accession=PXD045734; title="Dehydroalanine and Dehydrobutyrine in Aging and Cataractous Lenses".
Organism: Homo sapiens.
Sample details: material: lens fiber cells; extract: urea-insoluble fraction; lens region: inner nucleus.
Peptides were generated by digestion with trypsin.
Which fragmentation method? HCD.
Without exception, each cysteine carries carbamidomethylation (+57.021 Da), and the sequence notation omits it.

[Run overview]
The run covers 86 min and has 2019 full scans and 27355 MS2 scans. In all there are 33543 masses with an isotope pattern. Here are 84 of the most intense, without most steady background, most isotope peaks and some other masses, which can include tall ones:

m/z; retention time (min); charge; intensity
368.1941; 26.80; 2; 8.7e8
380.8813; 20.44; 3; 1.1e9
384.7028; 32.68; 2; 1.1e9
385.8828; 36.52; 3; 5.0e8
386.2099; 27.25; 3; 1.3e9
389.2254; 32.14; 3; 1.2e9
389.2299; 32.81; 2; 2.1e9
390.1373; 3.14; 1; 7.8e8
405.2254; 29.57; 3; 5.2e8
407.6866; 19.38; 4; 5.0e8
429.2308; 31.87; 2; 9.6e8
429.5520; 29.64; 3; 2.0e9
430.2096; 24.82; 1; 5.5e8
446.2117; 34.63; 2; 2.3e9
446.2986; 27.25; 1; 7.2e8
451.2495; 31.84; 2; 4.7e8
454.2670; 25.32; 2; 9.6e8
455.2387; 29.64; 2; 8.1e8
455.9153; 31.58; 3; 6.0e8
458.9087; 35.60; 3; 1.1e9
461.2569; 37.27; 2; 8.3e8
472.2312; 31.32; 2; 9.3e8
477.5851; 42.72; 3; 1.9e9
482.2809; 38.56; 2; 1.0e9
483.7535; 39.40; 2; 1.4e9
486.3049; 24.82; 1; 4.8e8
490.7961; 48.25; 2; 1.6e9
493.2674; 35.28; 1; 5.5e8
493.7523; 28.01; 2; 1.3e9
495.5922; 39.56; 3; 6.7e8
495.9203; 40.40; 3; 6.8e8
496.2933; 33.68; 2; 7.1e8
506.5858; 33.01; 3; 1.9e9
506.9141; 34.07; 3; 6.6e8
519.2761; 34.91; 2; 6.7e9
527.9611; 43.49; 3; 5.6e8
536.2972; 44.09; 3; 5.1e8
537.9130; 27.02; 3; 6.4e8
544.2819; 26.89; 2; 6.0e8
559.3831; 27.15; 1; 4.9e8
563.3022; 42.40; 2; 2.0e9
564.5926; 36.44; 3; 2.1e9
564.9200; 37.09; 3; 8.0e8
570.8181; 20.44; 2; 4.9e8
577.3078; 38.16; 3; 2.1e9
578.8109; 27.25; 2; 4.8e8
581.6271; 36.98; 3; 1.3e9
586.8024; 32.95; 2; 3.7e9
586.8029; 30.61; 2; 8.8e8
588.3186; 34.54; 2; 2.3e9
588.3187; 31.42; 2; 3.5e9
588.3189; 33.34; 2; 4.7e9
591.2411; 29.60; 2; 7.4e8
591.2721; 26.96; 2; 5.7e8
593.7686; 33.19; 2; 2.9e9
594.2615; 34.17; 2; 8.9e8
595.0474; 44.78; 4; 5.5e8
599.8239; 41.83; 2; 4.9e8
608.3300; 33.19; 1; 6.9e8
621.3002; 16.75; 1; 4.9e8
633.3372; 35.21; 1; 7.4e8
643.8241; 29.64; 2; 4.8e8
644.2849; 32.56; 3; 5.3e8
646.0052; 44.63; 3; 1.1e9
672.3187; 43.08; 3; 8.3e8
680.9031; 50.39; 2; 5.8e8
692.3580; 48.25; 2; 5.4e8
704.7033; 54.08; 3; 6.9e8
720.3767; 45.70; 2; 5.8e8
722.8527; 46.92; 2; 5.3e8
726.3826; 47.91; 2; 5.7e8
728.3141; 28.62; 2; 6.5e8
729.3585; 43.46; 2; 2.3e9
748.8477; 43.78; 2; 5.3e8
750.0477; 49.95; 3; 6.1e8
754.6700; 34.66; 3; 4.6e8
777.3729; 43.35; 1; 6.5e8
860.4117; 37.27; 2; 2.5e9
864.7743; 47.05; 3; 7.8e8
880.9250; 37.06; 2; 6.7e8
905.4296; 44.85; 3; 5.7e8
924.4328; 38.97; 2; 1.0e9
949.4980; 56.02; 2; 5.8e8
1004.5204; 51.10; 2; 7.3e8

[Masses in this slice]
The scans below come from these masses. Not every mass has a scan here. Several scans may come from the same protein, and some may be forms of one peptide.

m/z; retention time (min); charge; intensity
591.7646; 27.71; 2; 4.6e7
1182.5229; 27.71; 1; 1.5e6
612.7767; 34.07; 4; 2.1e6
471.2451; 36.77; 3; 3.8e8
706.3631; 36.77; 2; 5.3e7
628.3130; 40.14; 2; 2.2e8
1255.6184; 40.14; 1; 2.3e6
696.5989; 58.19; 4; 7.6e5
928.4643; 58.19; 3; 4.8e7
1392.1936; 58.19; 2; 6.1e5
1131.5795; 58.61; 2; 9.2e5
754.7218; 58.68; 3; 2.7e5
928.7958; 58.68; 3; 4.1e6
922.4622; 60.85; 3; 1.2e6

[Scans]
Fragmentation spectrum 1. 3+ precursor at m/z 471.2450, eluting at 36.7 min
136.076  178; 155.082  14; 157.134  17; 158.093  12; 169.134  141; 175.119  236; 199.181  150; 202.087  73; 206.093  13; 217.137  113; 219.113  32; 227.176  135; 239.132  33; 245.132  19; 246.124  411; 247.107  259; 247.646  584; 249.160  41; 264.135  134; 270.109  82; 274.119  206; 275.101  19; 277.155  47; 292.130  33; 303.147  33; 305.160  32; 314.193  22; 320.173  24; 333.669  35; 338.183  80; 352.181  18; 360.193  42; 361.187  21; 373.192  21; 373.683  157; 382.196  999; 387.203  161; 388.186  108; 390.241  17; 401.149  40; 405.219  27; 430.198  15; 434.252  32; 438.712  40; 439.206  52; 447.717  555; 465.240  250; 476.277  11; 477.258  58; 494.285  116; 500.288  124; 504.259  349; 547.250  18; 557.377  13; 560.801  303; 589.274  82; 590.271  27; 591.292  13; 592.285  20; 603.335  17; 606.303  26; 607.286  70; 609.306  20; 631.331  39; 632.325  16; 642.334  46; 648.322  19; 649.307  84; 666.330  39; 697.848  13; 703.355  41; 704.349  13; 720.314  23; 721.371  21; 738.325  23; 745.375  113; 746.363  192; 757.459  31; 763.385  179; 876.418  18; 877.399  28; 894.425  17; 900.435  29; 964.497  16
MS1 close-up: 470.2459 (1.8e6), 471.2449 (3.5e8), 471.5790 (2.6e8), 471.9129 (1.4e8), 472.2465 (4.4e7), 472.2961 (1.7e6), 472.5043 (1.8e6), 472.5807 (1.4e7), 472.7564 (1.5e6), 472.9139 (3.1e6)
Candidate: QYLLMPGDYRR
Chance of being right: 0.99
From: Gamma-crystallin D (CRYGD, P07320)
Fragment matches: 136.076 -> Imm-Y, 155.082 -> int(PG), 158.093 -> y1-NH3, 175.119 -> y1, 199.181 -> int(LL-CO), 217.137 -> int(LM-CO), 227.176 -> int(LL), 239.132 -> y3-NH3²⁺, 245.132 -> int(LM), 247.646 -> y3²⁺, 249.160 -> int(YL-CO), 264.135 -> a2, 270.109 -> int(PGD), 274.119 -> b2-H2O, 275.101 -> b2-NH3, 277.155 -> int(YL), 292.130 -> b2, 305.160 -> y4²⁺, 314.193 -> y2-NH3, 320.173 -> int(YR), 333.669 -> y5²⁺, 373.192 -> y6-H2O²⁺, 373.683 -> y6-NH3²⁺, 382.196 -> y6²⁺, 387.203 -> b3-H2O, 388.186 -> b3-NH3, 390.241 -> int(YLL), 401.149 -> int(MPGD), 438.712 -> y7-H2O²⁺, 439.206 -> y7-NH3²⁺, 447.717 -> y7²⁺, 465.240 -> prec-H2O³⁺, 476.277 -> y3-H2O, 477.258 -> y3-NH3, 494.285 -> y3, 500.288 -> b4-H2O, 504.259 -> y8²⁺, 560.801 -> y9²⁺, 589.274 -> int(PGDYR), 592.285 -> y4-NH3, 609.306 -> y4, 631.331 -> b5-H2O, 642.334 -> y10²⁺, 648.322 -> y5-H2O, 649.307 -> y5-NH3, 666.330 -> y5, 745.375 -> y6-H2O, 746.363 -> y6-NH3, 763.385 -> y6, 876.418 -> y7-H2O, 877.399 -> y7-NH3, 894.425 -> y7, 900.435 -> b8-H2O

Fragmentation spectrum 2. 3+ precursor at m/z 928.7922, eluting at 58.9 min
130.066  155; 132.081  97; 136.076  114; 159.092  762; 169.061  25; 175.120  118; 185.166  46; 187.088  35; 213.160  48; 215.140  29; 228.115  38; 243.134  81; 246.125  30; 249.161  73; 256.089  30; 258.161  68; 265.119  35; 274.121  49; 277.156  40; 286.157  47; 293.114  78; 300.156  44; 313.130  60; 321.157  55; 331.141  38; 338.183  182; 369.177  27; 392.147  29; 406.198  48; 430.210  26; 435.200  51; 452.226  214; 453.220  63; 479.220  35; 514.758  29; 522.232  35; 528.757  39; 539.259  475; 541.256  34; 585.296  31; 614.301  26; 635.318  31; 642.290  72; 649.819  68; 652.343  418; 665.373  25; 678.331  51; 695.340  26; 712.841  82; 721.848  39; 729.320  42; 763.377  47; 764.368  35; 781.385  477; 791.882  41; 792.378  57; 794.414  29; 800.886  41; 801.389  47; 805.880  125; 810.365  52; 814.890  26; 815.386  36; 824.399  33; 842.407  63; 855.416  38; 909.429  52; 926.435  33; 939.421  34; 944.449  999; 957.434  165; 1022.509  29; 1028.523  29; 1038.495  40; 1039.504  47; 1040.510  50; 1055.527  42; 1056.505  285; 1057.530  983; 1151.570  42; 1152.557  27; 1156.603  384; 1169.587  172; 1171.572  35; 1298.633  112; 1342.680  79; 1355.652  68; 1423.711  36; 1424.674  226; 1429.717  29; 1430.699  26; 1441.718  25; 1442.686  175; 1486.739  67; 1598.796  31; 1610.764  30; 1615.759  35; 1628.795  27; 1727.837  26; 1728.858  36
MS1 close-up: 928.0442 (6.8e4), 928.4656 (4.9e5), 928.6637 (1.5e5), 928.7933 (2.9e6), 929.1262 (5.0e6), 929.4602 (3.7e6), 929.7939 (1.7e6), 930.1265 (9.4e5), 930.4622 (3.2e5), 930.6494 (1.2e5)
Candidate: FN(+0.98)EIHSLN(+0.98)VLEGSWVLYELSNYR
Chance of being right: 0.98
From: Gamma-crystallin D (CRYGD, P07320)
Fragment matches: 136.076 -> Imm-Y, 159.092 -> Imm-W, 175.120 -> y1, 185.166 -> int(VL-CO), 213.160 -> int(VL), 215.140 -> int(EI-CO), 243.134 -> int(EI), 246.125 -> int(SW-CO), 249.161 -> int(LY-CO), 258.161 -> int(WV-CO), 265.119 -> int(YE-CO), 274.121 -> int(SW), 277.156 -> int(LY), 286.157 -> int(WV), 293.114 -> int(YE), 300.156 -> int(LEG), 313.130 -> int(GSW-H2O), 321.157 -> y2-NH3, 331.141 -> int(GSW), 338.183 -> y2, 392.147 -> b3, 406.198 -> int(LYE), 430.210 -> int(GSWV), 435.200 -> y3-NH3, 452.226 -> y3, 479.220 -> b8²⁺, 522.232 -> y4-NH3, 528.757 -> b9²⁺, 539.259 -> y4, 585.296 -> b10²⁺, 635.318 -> y5-NH3, 642.290 -> b5, 649.819 -> b11²⁺, 652.343 -> y5, 678.331 -> b12²⁺, 712.841 -> b13-H2O²⁺, 721.848 -> b13²⁺, 729.320 -> b6, 763.377 -> y6-H2O, 781.385 -> y6, 805.880 -> b14-H2O²⁺, 814.890 -> b14²⁺, 815.386 -> b14²⁺ 13C, 824.399 -> b7-H2O, 842.407 -> b7, 855.416 -> b15-H2O²⁺, 926.435 -> y7-H2O, 939.421 -> b8-H2O, 944.449 -> y7, 957.434 -> b8, 1028.523 -> y17²⁺, 1038.495 -> b9-H2O, 1039.504 -> b9-H2O 13C, 1040.510 -> y8-NH3, 1056.505 -> b9, 1057.530 -> y8, 1151.570 -> b10-H2O, 1152.557 -> b10-NH3, 1156.603 -> y9, 1169.587 -> b10, 1298.633 -> b11, 1342.680 -> y10, 1355.652 -> b12, 1424.674 -> b13-H2O, 1429.717 -> y11, 1442.686 -> b13, 1486.739 -> y12, 1610.764 -> b14-H2O, 1727.837 -> b15, 1728.858 -> y14

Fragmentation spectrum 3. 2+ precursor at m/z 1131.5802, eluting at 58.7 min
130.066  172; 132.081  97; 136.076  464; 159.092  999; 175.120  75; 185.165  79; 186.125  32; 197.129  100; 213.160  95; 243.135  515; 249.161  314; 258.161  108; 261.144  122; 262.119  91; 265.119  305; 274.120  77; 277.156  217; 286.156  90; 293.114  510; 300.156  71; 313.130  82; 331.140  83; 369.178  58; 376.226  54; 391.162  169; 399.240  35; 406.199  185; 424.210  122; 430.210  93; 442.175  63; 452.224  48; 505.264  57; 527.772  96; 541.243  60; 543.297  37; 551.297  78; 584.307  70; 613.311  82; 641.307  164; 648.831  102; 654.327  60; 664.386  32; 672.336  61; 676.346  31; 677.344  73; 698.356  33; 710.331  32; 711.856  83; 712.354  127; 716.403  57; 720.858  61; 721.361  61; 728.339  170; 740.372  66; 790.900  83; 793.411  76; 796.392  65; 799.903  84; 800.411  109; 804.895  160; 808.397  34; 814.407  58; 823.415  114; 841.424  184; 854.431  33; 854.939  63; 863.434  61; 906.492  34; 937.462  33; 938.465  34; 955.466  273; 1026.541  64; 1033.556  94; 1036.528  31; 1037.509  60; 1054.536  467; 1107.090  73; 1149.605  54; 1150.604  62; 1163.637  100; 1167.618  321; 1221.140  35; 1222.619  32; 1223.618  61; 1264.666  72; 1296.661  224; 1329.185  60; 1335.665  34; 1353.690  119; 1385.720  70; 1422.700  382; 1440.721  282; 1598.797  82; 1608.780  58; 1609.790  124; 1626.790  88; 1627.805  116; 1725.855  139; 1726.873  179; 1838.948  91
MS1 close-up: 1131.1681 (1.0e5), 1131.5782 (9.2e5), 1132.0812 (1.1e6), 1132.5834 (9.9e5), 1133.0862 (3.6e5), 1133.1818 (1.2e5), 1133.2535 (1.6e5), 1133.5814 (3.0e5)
Candidate: FNEIHSLNVLEGSWVLYEL
Chance of being right: 0.99
From: Gamma-crystallin D (CRYGD, P07320)
Fragment matches: 136.076 -> Imm-Y, 159.092 -> Imm-W, 185.165 -> int(VL-CO), 213.160 -> int(VL), 243.135 -> y2-H2O, 249.161 -> int(LY-CO), 258.161 -> int(WV-CO), 261.144 -> y2, 262.119 -> b2, 265.119 -> int(YE-CO), 274.120 -> int(SW), 277.156 -> int(LY), 286.156 -> int(WV), 293.114 -> int(YE), 300.156 -> int(LEG), 313.130 -> int(GSW-H2O), 331.140 -> int(GSW), 376.226 -> int(VLY), 391.162 -> b3, 399.240 -> int(WVL), 406.199 -> y3-H2O, 424.210 -> y3, 430.210 -> int(GSWV), 452.224 -> int(HSLN), 505.264 -> int(VLYE), 527.772 -> b9²⁺, 584.307 -> b10²⁺, 613.311 -> a5, 641.307 -> b5, 648.831 -> b11²⁺, 677.344 -> b12²⁺, 710.331 -> b6-H2O, 711.856 -> b13-H2O²⁺, 712.354 -> b13-NH3²⁺, 720.858 -> b13²⁺, 721.361 -> b13²⁺ 13C, 728.339 -> b6, 804.895 -> b14-H2O²⁺, 823.415 -> b7-H2O, 841.424 -> b7, 854.431 -> b15-H2O²⁺, 854.939 -> b15-H2O²⁺ 13C, 863.434 -> b15²⁺, 937.462 -> b8-H2O, 938.465 -> b8-H2O 13C, 955.466 -> b8, 1026.541 -> a9, 1036.528 -> b9-H2O, 1037.509 -> b9-NH3, 1054.536 -> b9, 1149.605 -> b10-H2O, 1150.604 -> b10-NH3, 1167.618 -> b10, 1296.661 -> b11, 1335.665 -> b12-H2O, 1353.690 -> b12, 1422.700 -> b13-H2O, 1440.721 -> b13, 1598.797 -> a14, 1608.780 -> b14-H2O, 1609.790 -> b14-NH3, 1626.790 -> b14, 1627.805 -> b14 13C, 1725.855 -> b15, 1726.873 -> b15 13C, 1838.948 -> b16

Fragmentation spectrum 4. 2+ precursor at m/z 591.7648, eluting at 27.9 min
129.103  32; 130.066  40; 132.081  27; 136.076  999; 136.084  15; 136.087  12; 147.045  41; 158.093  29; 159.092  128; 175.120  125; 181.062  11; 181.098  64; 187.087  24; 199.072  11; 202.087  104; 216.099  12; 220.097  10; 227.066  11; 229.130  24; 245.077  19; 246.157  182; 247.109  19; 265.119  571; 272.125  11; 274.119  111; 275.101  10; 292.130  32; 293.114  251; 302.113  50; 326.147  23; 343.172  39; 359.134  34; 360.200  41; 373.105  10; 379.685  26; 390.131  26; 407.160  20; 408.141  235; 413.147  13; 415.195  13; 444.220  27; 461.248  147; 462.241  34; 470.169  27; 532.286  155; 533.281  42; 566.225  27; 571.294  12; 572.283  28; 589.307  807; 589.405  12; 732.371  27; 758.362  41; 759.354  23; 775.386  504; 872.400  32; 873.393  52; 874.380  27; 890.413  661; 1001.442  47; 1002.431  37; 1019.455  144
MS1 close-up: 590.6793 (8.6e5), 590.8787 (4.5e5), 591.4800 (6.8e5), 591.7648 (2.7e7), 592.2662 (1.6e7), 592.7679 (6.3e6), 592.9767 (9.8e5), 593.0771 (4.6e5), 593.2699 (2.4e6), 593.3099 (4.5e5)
Candidate: YQ(+0.98)DWGATNAR
Chance of being right: 0.99
From: Gamma-crystallin D (CRYGD, P07320)
Fragment matches: 136.076 -> Imm-Y, 158.093 -> y1-NH3, 159.092 -> Imm-W, 175.120 -> y1, 216.099 -> int(TN), 229.130 -> y2-NH3, 245.077 -> int(Q(+0.98)D), 246.157 -> y2, 265.119 -> a2, 274.119 -> int(DW-CO), 275.101 -> b2-H2O, 293.114 -> b2, 302.113 -> int(DW), 343.172 -> y3-NH3, 359.134 -> int(DWG), 360.200 -> y3, 379.685 -> y7-NH3²⁺, 390.131 -> b3-H2O, 408.141 -> b3, 444.220 -> y4-NH3, 461.248 -> y4, 532.286 -> y5, 571.294 -> y6-H2O, 572.283 -> y6-NH3, 589.307 -> y6, 758.362 -> y7-NH3, 775.386 -> y7, 872.400 -> y8-H2O, 873.393 -> y8-NH3, 890.413 -> y8, 1001.442 -> y9-H2O, 1002.431 -> y9-NH3, 1019.455 -> y9

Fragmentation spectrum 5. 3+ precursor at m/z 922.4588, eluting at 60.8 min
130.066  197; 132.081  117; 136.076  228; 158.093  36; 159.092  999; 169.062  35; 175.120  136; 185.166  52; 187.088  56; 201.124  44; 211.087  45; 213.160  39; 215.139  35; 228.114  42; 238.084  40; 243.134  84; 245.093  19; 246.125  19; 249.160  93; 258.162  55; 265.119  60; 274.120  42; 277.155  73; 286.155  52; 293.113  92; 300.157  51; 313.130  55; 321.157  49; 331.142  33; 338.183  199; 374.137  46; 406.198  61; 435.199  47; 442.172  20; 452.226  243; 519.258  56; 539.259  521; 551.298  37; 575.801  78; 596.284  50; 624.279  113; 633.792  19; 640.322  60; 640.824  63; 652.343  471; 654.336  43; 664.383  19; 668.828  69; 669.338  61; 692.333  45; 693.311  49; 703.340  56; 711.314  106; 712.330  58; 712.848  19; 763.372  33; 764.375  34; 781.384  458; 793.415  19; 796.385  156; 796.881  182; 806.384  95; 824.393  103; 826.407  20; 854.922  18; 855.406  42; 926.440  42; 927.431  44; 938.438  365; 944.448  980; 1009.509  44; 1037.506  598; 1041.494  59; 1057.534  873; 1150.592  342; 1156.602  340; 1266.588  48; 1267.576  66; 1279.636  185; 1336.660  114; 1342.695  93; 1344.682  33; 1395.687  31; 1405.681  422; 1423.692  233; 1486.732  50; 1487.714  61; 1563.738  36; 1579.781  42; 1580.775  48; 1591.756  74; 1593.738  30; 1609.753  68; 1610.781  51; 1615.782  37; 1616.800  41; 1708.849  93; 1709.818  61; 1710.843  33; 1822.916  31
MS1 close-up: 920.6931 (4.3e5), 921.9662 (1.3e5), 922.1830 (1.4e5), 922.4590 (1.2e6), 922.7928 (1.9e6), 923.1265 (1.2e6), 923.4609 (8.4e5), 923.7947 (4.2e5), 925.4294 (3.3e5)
Against scan 2, this peptide measures about 19.00 Da lighter. Recurring here: scan 2's y4, y5, y6, y7, y8, y9, y10 and y12. Moved by the same mass, divided by the ion's charge: that scan's b8 to 938.438, b9 to 1037.506, b9²⁺ to 519.258, b10 to 1150.592, b10²⁺ to 575.801.
Candidate: FN(-17.03)EIHSLNVLEGSWVLYELSNYR
Chance of being right: 0.70
From: Gamma-crystallin D (CRYGD, P07320), if the peptide is right
Fragment matches: 136.076 -> Imm-Y, 158.093 -> y1-NH3, 159.092 -> Imm-W, 175.120 -> y1, 185.166 -> int(VL-CO), 201.124 -> int(SL), 213.160 -> int(VL), 215.139 -> int(EI-CO), 243.134 -> int(EI), 245.093 -> b2, 246.125 -> int(SW-CO), 249.160 -> int(LY-CO), 258.162 -> int(WV-CO), 265.119 -> int(YE-CO), 274.120 -> int(SW), 277.155 -> int(LY), 286.155 -> int(WV), 293.113 -> int(YE), 300.157 -> int(LEG), 313.130 -> int(GSW-H2O), 321.157 -> y2-NH3, 331.142 -> int(GSW), 338.183 -> y2, 374.137 -> b3, 406.198 -> int(LYE), 435.199 -> y3-NH3, 452.226 -> y3, 519.258 -> b9²⁺, 539.259 -> y4, 575.801 -> b10²⁺, 596.284 -> a5, 624.279 -> b5, 640.322 -> b11²⁺, 640.824 -> b11²⁺ 13C, 652.343 -> y5, 668.828 -> b12²⁺, 703.340 -> b13-H2O²⁺, 711.314 -> b6, 763.372 -> y6-H2O, 781.384 -> y6, 796.385 -> b14-H2O²⁺, 796.881 -> b14-NH3²⁺, 806.384 -> b7-H2O, 824.393 -> b7, 854.922 -> b15²⁺, 926.440 -> y7-H2O, 927.431 -> y7-NH3, 938.438 -> b8, 944.448 -> y7, 1009.509 -> a9, 1037.506 -> b9, 1057.534 -> y8, 1150.592 -> b10, 1156.602 -> y9, 1279.636 -> b11, 1336.660 -> b12, 1342.695 -> y10, 1395.687 -> a13, 1405.681 -> b13-H2O, 1423.692 -> b13, 1486.732 -> y12, 1591.756 -> b14-H2O, 1609.753 -> b14, 1615.782 -> y13, 1708.849 -> b15, 1710.843 -> y14-H2O

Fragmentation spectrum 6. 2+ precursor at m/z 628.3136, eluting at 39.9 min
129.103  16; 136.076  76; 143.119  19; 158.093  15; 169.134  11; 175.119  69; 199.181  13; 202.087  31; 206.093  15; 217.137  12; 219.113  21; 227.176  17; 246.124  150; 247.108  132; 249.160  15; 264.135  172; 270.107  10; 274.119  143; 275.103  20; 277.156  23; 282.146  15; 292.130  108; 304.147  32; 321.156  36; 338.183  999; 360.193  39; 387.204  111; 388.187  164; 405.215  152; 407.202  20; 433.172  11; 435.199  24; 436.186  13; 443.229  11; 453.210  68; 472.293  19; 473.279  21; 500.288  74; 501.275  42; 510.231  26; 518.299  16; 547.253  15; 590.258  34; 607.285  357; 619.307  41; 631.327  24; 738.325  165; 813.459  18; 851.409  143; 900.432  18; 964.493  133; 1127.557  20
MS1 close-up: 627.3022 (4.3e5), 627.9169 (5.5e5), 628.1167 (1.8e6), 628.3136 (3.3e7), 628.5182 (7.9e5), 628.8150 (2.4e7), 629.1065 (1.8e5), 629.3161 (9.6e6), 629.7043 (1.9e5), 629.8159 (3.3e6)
Compared with scan 1, this peptide measures about 156.10 Da lighter. Shared peaks include scan 1's b2 and y1. Moved by the same mass, divided by the ion's charge: scan 1's y3 to 338.183 (y2 here), y4 to 453.210 (y3 here), y5 to 510.231 (y4 here), y6 to 607.285 (y5 here), y6²⁺ to 304.147 (y5²⁺ here).
Candidate: QYLLMPGDYR
Chance of being right: 0.99
From: Gamma-crystallin D (CRYGD, P07320)
Fragment matches: 136.076 -> Imm-Y, 158.093 -> y1-NH3, 175.119 -> y1, 199.181 -> int(LL-CO), 227.176 -> int(LL), 249.160 -> int(YL-CO), 264.135 -> a2, 270.107 -> int(PGD), 274.119 -> b2-H2O, 275.103 -> b2-NH3, 277.156 -> int(YL), 292.130 -> b2, 304.147 -> y5²⁺, 321.156 -> y2-NH3, 338.183 -> y2, 387.204 -> b3-H2O, 388.187 -> b3-NH3, 405.215 -> b3, 433.172 -> int(PGDY), 435.199 -> y3-H2O, 436.186 -> y3-NH3, 453.210 -> y3, 500.288 -> b4-H2O, 501.275 -> b4-NH3, 510.231 -> y4, 518.299 -> b4, 590.258 -> y5-NH3, 607.285 -> y5, 619.307 -> prec-H2O²⁺, 631.327 -> b5-H2O, 738.325 -> y6, 851.409 -> y7, 900.432 -> b8-H2O, 964.493 -> y8, 1127.557 -> y9

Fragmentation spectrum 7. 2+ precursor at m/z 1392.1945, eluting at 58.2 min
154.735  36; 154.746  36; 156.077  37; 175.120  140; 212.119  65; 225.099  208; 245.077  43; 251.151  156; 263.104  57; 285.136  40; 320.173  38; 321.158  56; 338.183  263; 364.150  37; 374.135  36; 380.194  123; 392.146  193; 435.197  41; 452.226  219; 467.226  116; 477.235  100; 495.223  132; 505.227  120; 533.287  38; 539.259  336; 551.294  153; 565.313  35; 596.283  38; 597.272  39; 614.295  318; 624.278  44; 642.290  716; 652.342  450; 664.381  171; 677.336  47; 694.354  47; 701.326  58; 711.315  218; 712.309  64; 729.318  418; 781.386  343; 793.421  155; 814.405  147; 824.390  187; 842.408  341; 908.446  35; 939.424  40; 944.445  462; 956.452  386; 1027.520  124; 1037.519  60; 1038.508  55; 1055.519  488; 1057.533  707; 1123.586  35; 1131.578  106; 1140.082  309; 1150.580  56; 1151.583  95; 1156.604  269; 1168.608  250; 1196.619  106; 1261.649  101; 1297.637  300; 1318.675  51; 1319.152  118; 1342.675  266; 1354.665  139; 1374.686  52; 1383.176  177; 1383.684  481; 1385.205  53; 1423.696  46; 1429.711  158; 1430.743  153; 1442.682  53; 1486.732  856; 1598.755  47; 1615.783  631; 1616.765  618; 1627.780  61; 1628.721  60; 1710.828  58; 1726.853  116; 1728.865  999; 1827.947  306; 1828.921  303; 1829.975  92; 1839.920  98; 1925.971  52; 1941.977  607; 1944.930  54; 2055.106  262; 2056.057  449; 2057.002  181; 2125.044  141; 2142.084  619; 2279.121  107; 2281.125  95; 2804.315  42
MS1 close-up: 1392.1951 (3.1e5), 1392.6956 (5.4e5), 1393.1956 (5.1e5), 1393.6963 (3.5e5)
Against scan 2, this peptide measures about 0.98 Da lighter. Shared peaks include scan 2's y6, y7, y8, y9, y10, y11, y12 and y14. Shifted by that mass: scan 2's b8 to 956.452, b9 to 1055.519, b10 to 1168.608, b11 to 1297.637, b12 to 1354.665.
Candidate: FN(+0.98)EIHSLNVLEGSWVLYELSNYR
Chance of being right: 0.98
From: Gamma-crystallin D (CRYGD, P07320)
Fragment matches: 175.120 -> y1, 225.099 -> int(HS), 245.077 -> int(N(+0.98)E), 251.151 -> int(IH), 263.104 -> b2, 320.173 -> y2-H2O, 321.158 -> y2-NH3, 338.183 -> y2, 364.150 -> a3, 374.135 -> b3-H2O, 380.194 -> int(EIH), 392.146 -> b3, 435.197 -> y3-NH3, 452.226 -> y3, 467.226 -> int(EIHS), 477.235 -> a4, 495.223 -> int(N(+0.98)EIH), 505.227 -> b4, 539.259 -> y4, 614.295 -> a5, 624.278 -> b5-H2O, 642.290 -> b5, 652.342 -> y5, 701.326 -> a6, 711.315 -> b6-H2O, 729.318 -> b6, 781.386 -> y6, 814.405 -> b14²⁺, 824.390 -> b7-H2O, 842.408 -> b7, 939.424 -> b8-NH3, 944.445 -> y7, 956.452 -> b8, 1027.520 -> a9, 1037.519 -> b9-H2O, 1038.508 -> b9-NH3, 1055.519 -> b9, 1057.533 -> y8, 1131.578 -> y19-NH3²⁺, 1140.082 -> y19²⁺, 1150.580 -> b10-H2O, 1151.583 -> b10-NH3, 1156.604 -> y9, 1168.608 -> b10, 1196.619 -> y20²⁺, 1297.637 -> b11, 1318.675 -> y22²⁺, 1342.675 -> y10, 1354.665 -> b12, 1383.176 -> prec-H2O²⁺, 1383.684 -> prec-NH3²⁺, 1423.696 -> b13-H2O, 1429.711 -> y11, 1486.732 -> y12, 1598.755 -> y13-NH3, 1615.783 -> y13, 1627.780 -> b14, 1710.828 -> y14-H2O, 1726.853 -> b15, 1728.865 -> y14, 1827.947 -> y15, 1839.920 -> b16, 1941.977 -> y16, 2125.044 -> y18-NH3, 2142.084 -> y18, 2279.121 -> y19

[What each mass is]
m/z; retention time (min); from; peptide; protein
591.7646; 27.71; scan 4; YQ(+0.98)DWGATNAR; CRYGD
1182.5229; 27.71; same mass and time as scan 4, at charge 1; YQ(+0.98)DWGATNAR; CRYGD
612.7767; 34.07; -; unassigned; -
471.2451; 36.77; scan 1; QYLLMPGDYRR; CRYGD
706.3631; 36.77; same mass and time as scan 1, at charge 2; QYLLMPGDYRR; CRYGD
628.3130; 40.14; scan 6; QYLLMPGDYR; CRYGD
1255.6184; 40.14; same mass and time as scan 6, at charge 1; QYLLMPGDYR; CRYGD
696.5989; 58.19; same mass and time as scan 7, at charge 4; FN(+0.98)EIHSLNVLEGSWVLYELSNYR; CRYGD
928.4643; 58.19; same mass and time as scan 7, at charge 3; FN(+0.98)EIHSLNVLEGSWVLYELSNYR; CRYGD
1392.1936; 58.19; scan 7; FN(+0.98)EIHSLNVLEGSWVLYELSNYR; CRYGD
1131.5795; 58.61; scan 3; FNEIHSLNVLEGSWVLYEL; CRYGD
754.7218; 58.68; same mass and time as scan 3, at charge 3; FNEIHSLNVLEGSWVLYEL; CRYGD
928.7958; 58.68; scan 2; FN(+0.98)EIHSLN(+0.98)VLEGSWVLYELSNYR; CRYGD
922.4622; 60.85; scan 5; FN(-17.03)EIHSLNVLEGSWVLYELSNYR (uncertain); CRYGD, if the peptide is right

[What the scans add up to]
- Scans 1, 2, 3, 4, 6 and 7: 5 peptides of Gamma-crystallin D (CRYGD, P07320). These scans cover residues 118-140 and 143-163 of its 174 residues. Scan 5 may belong here too.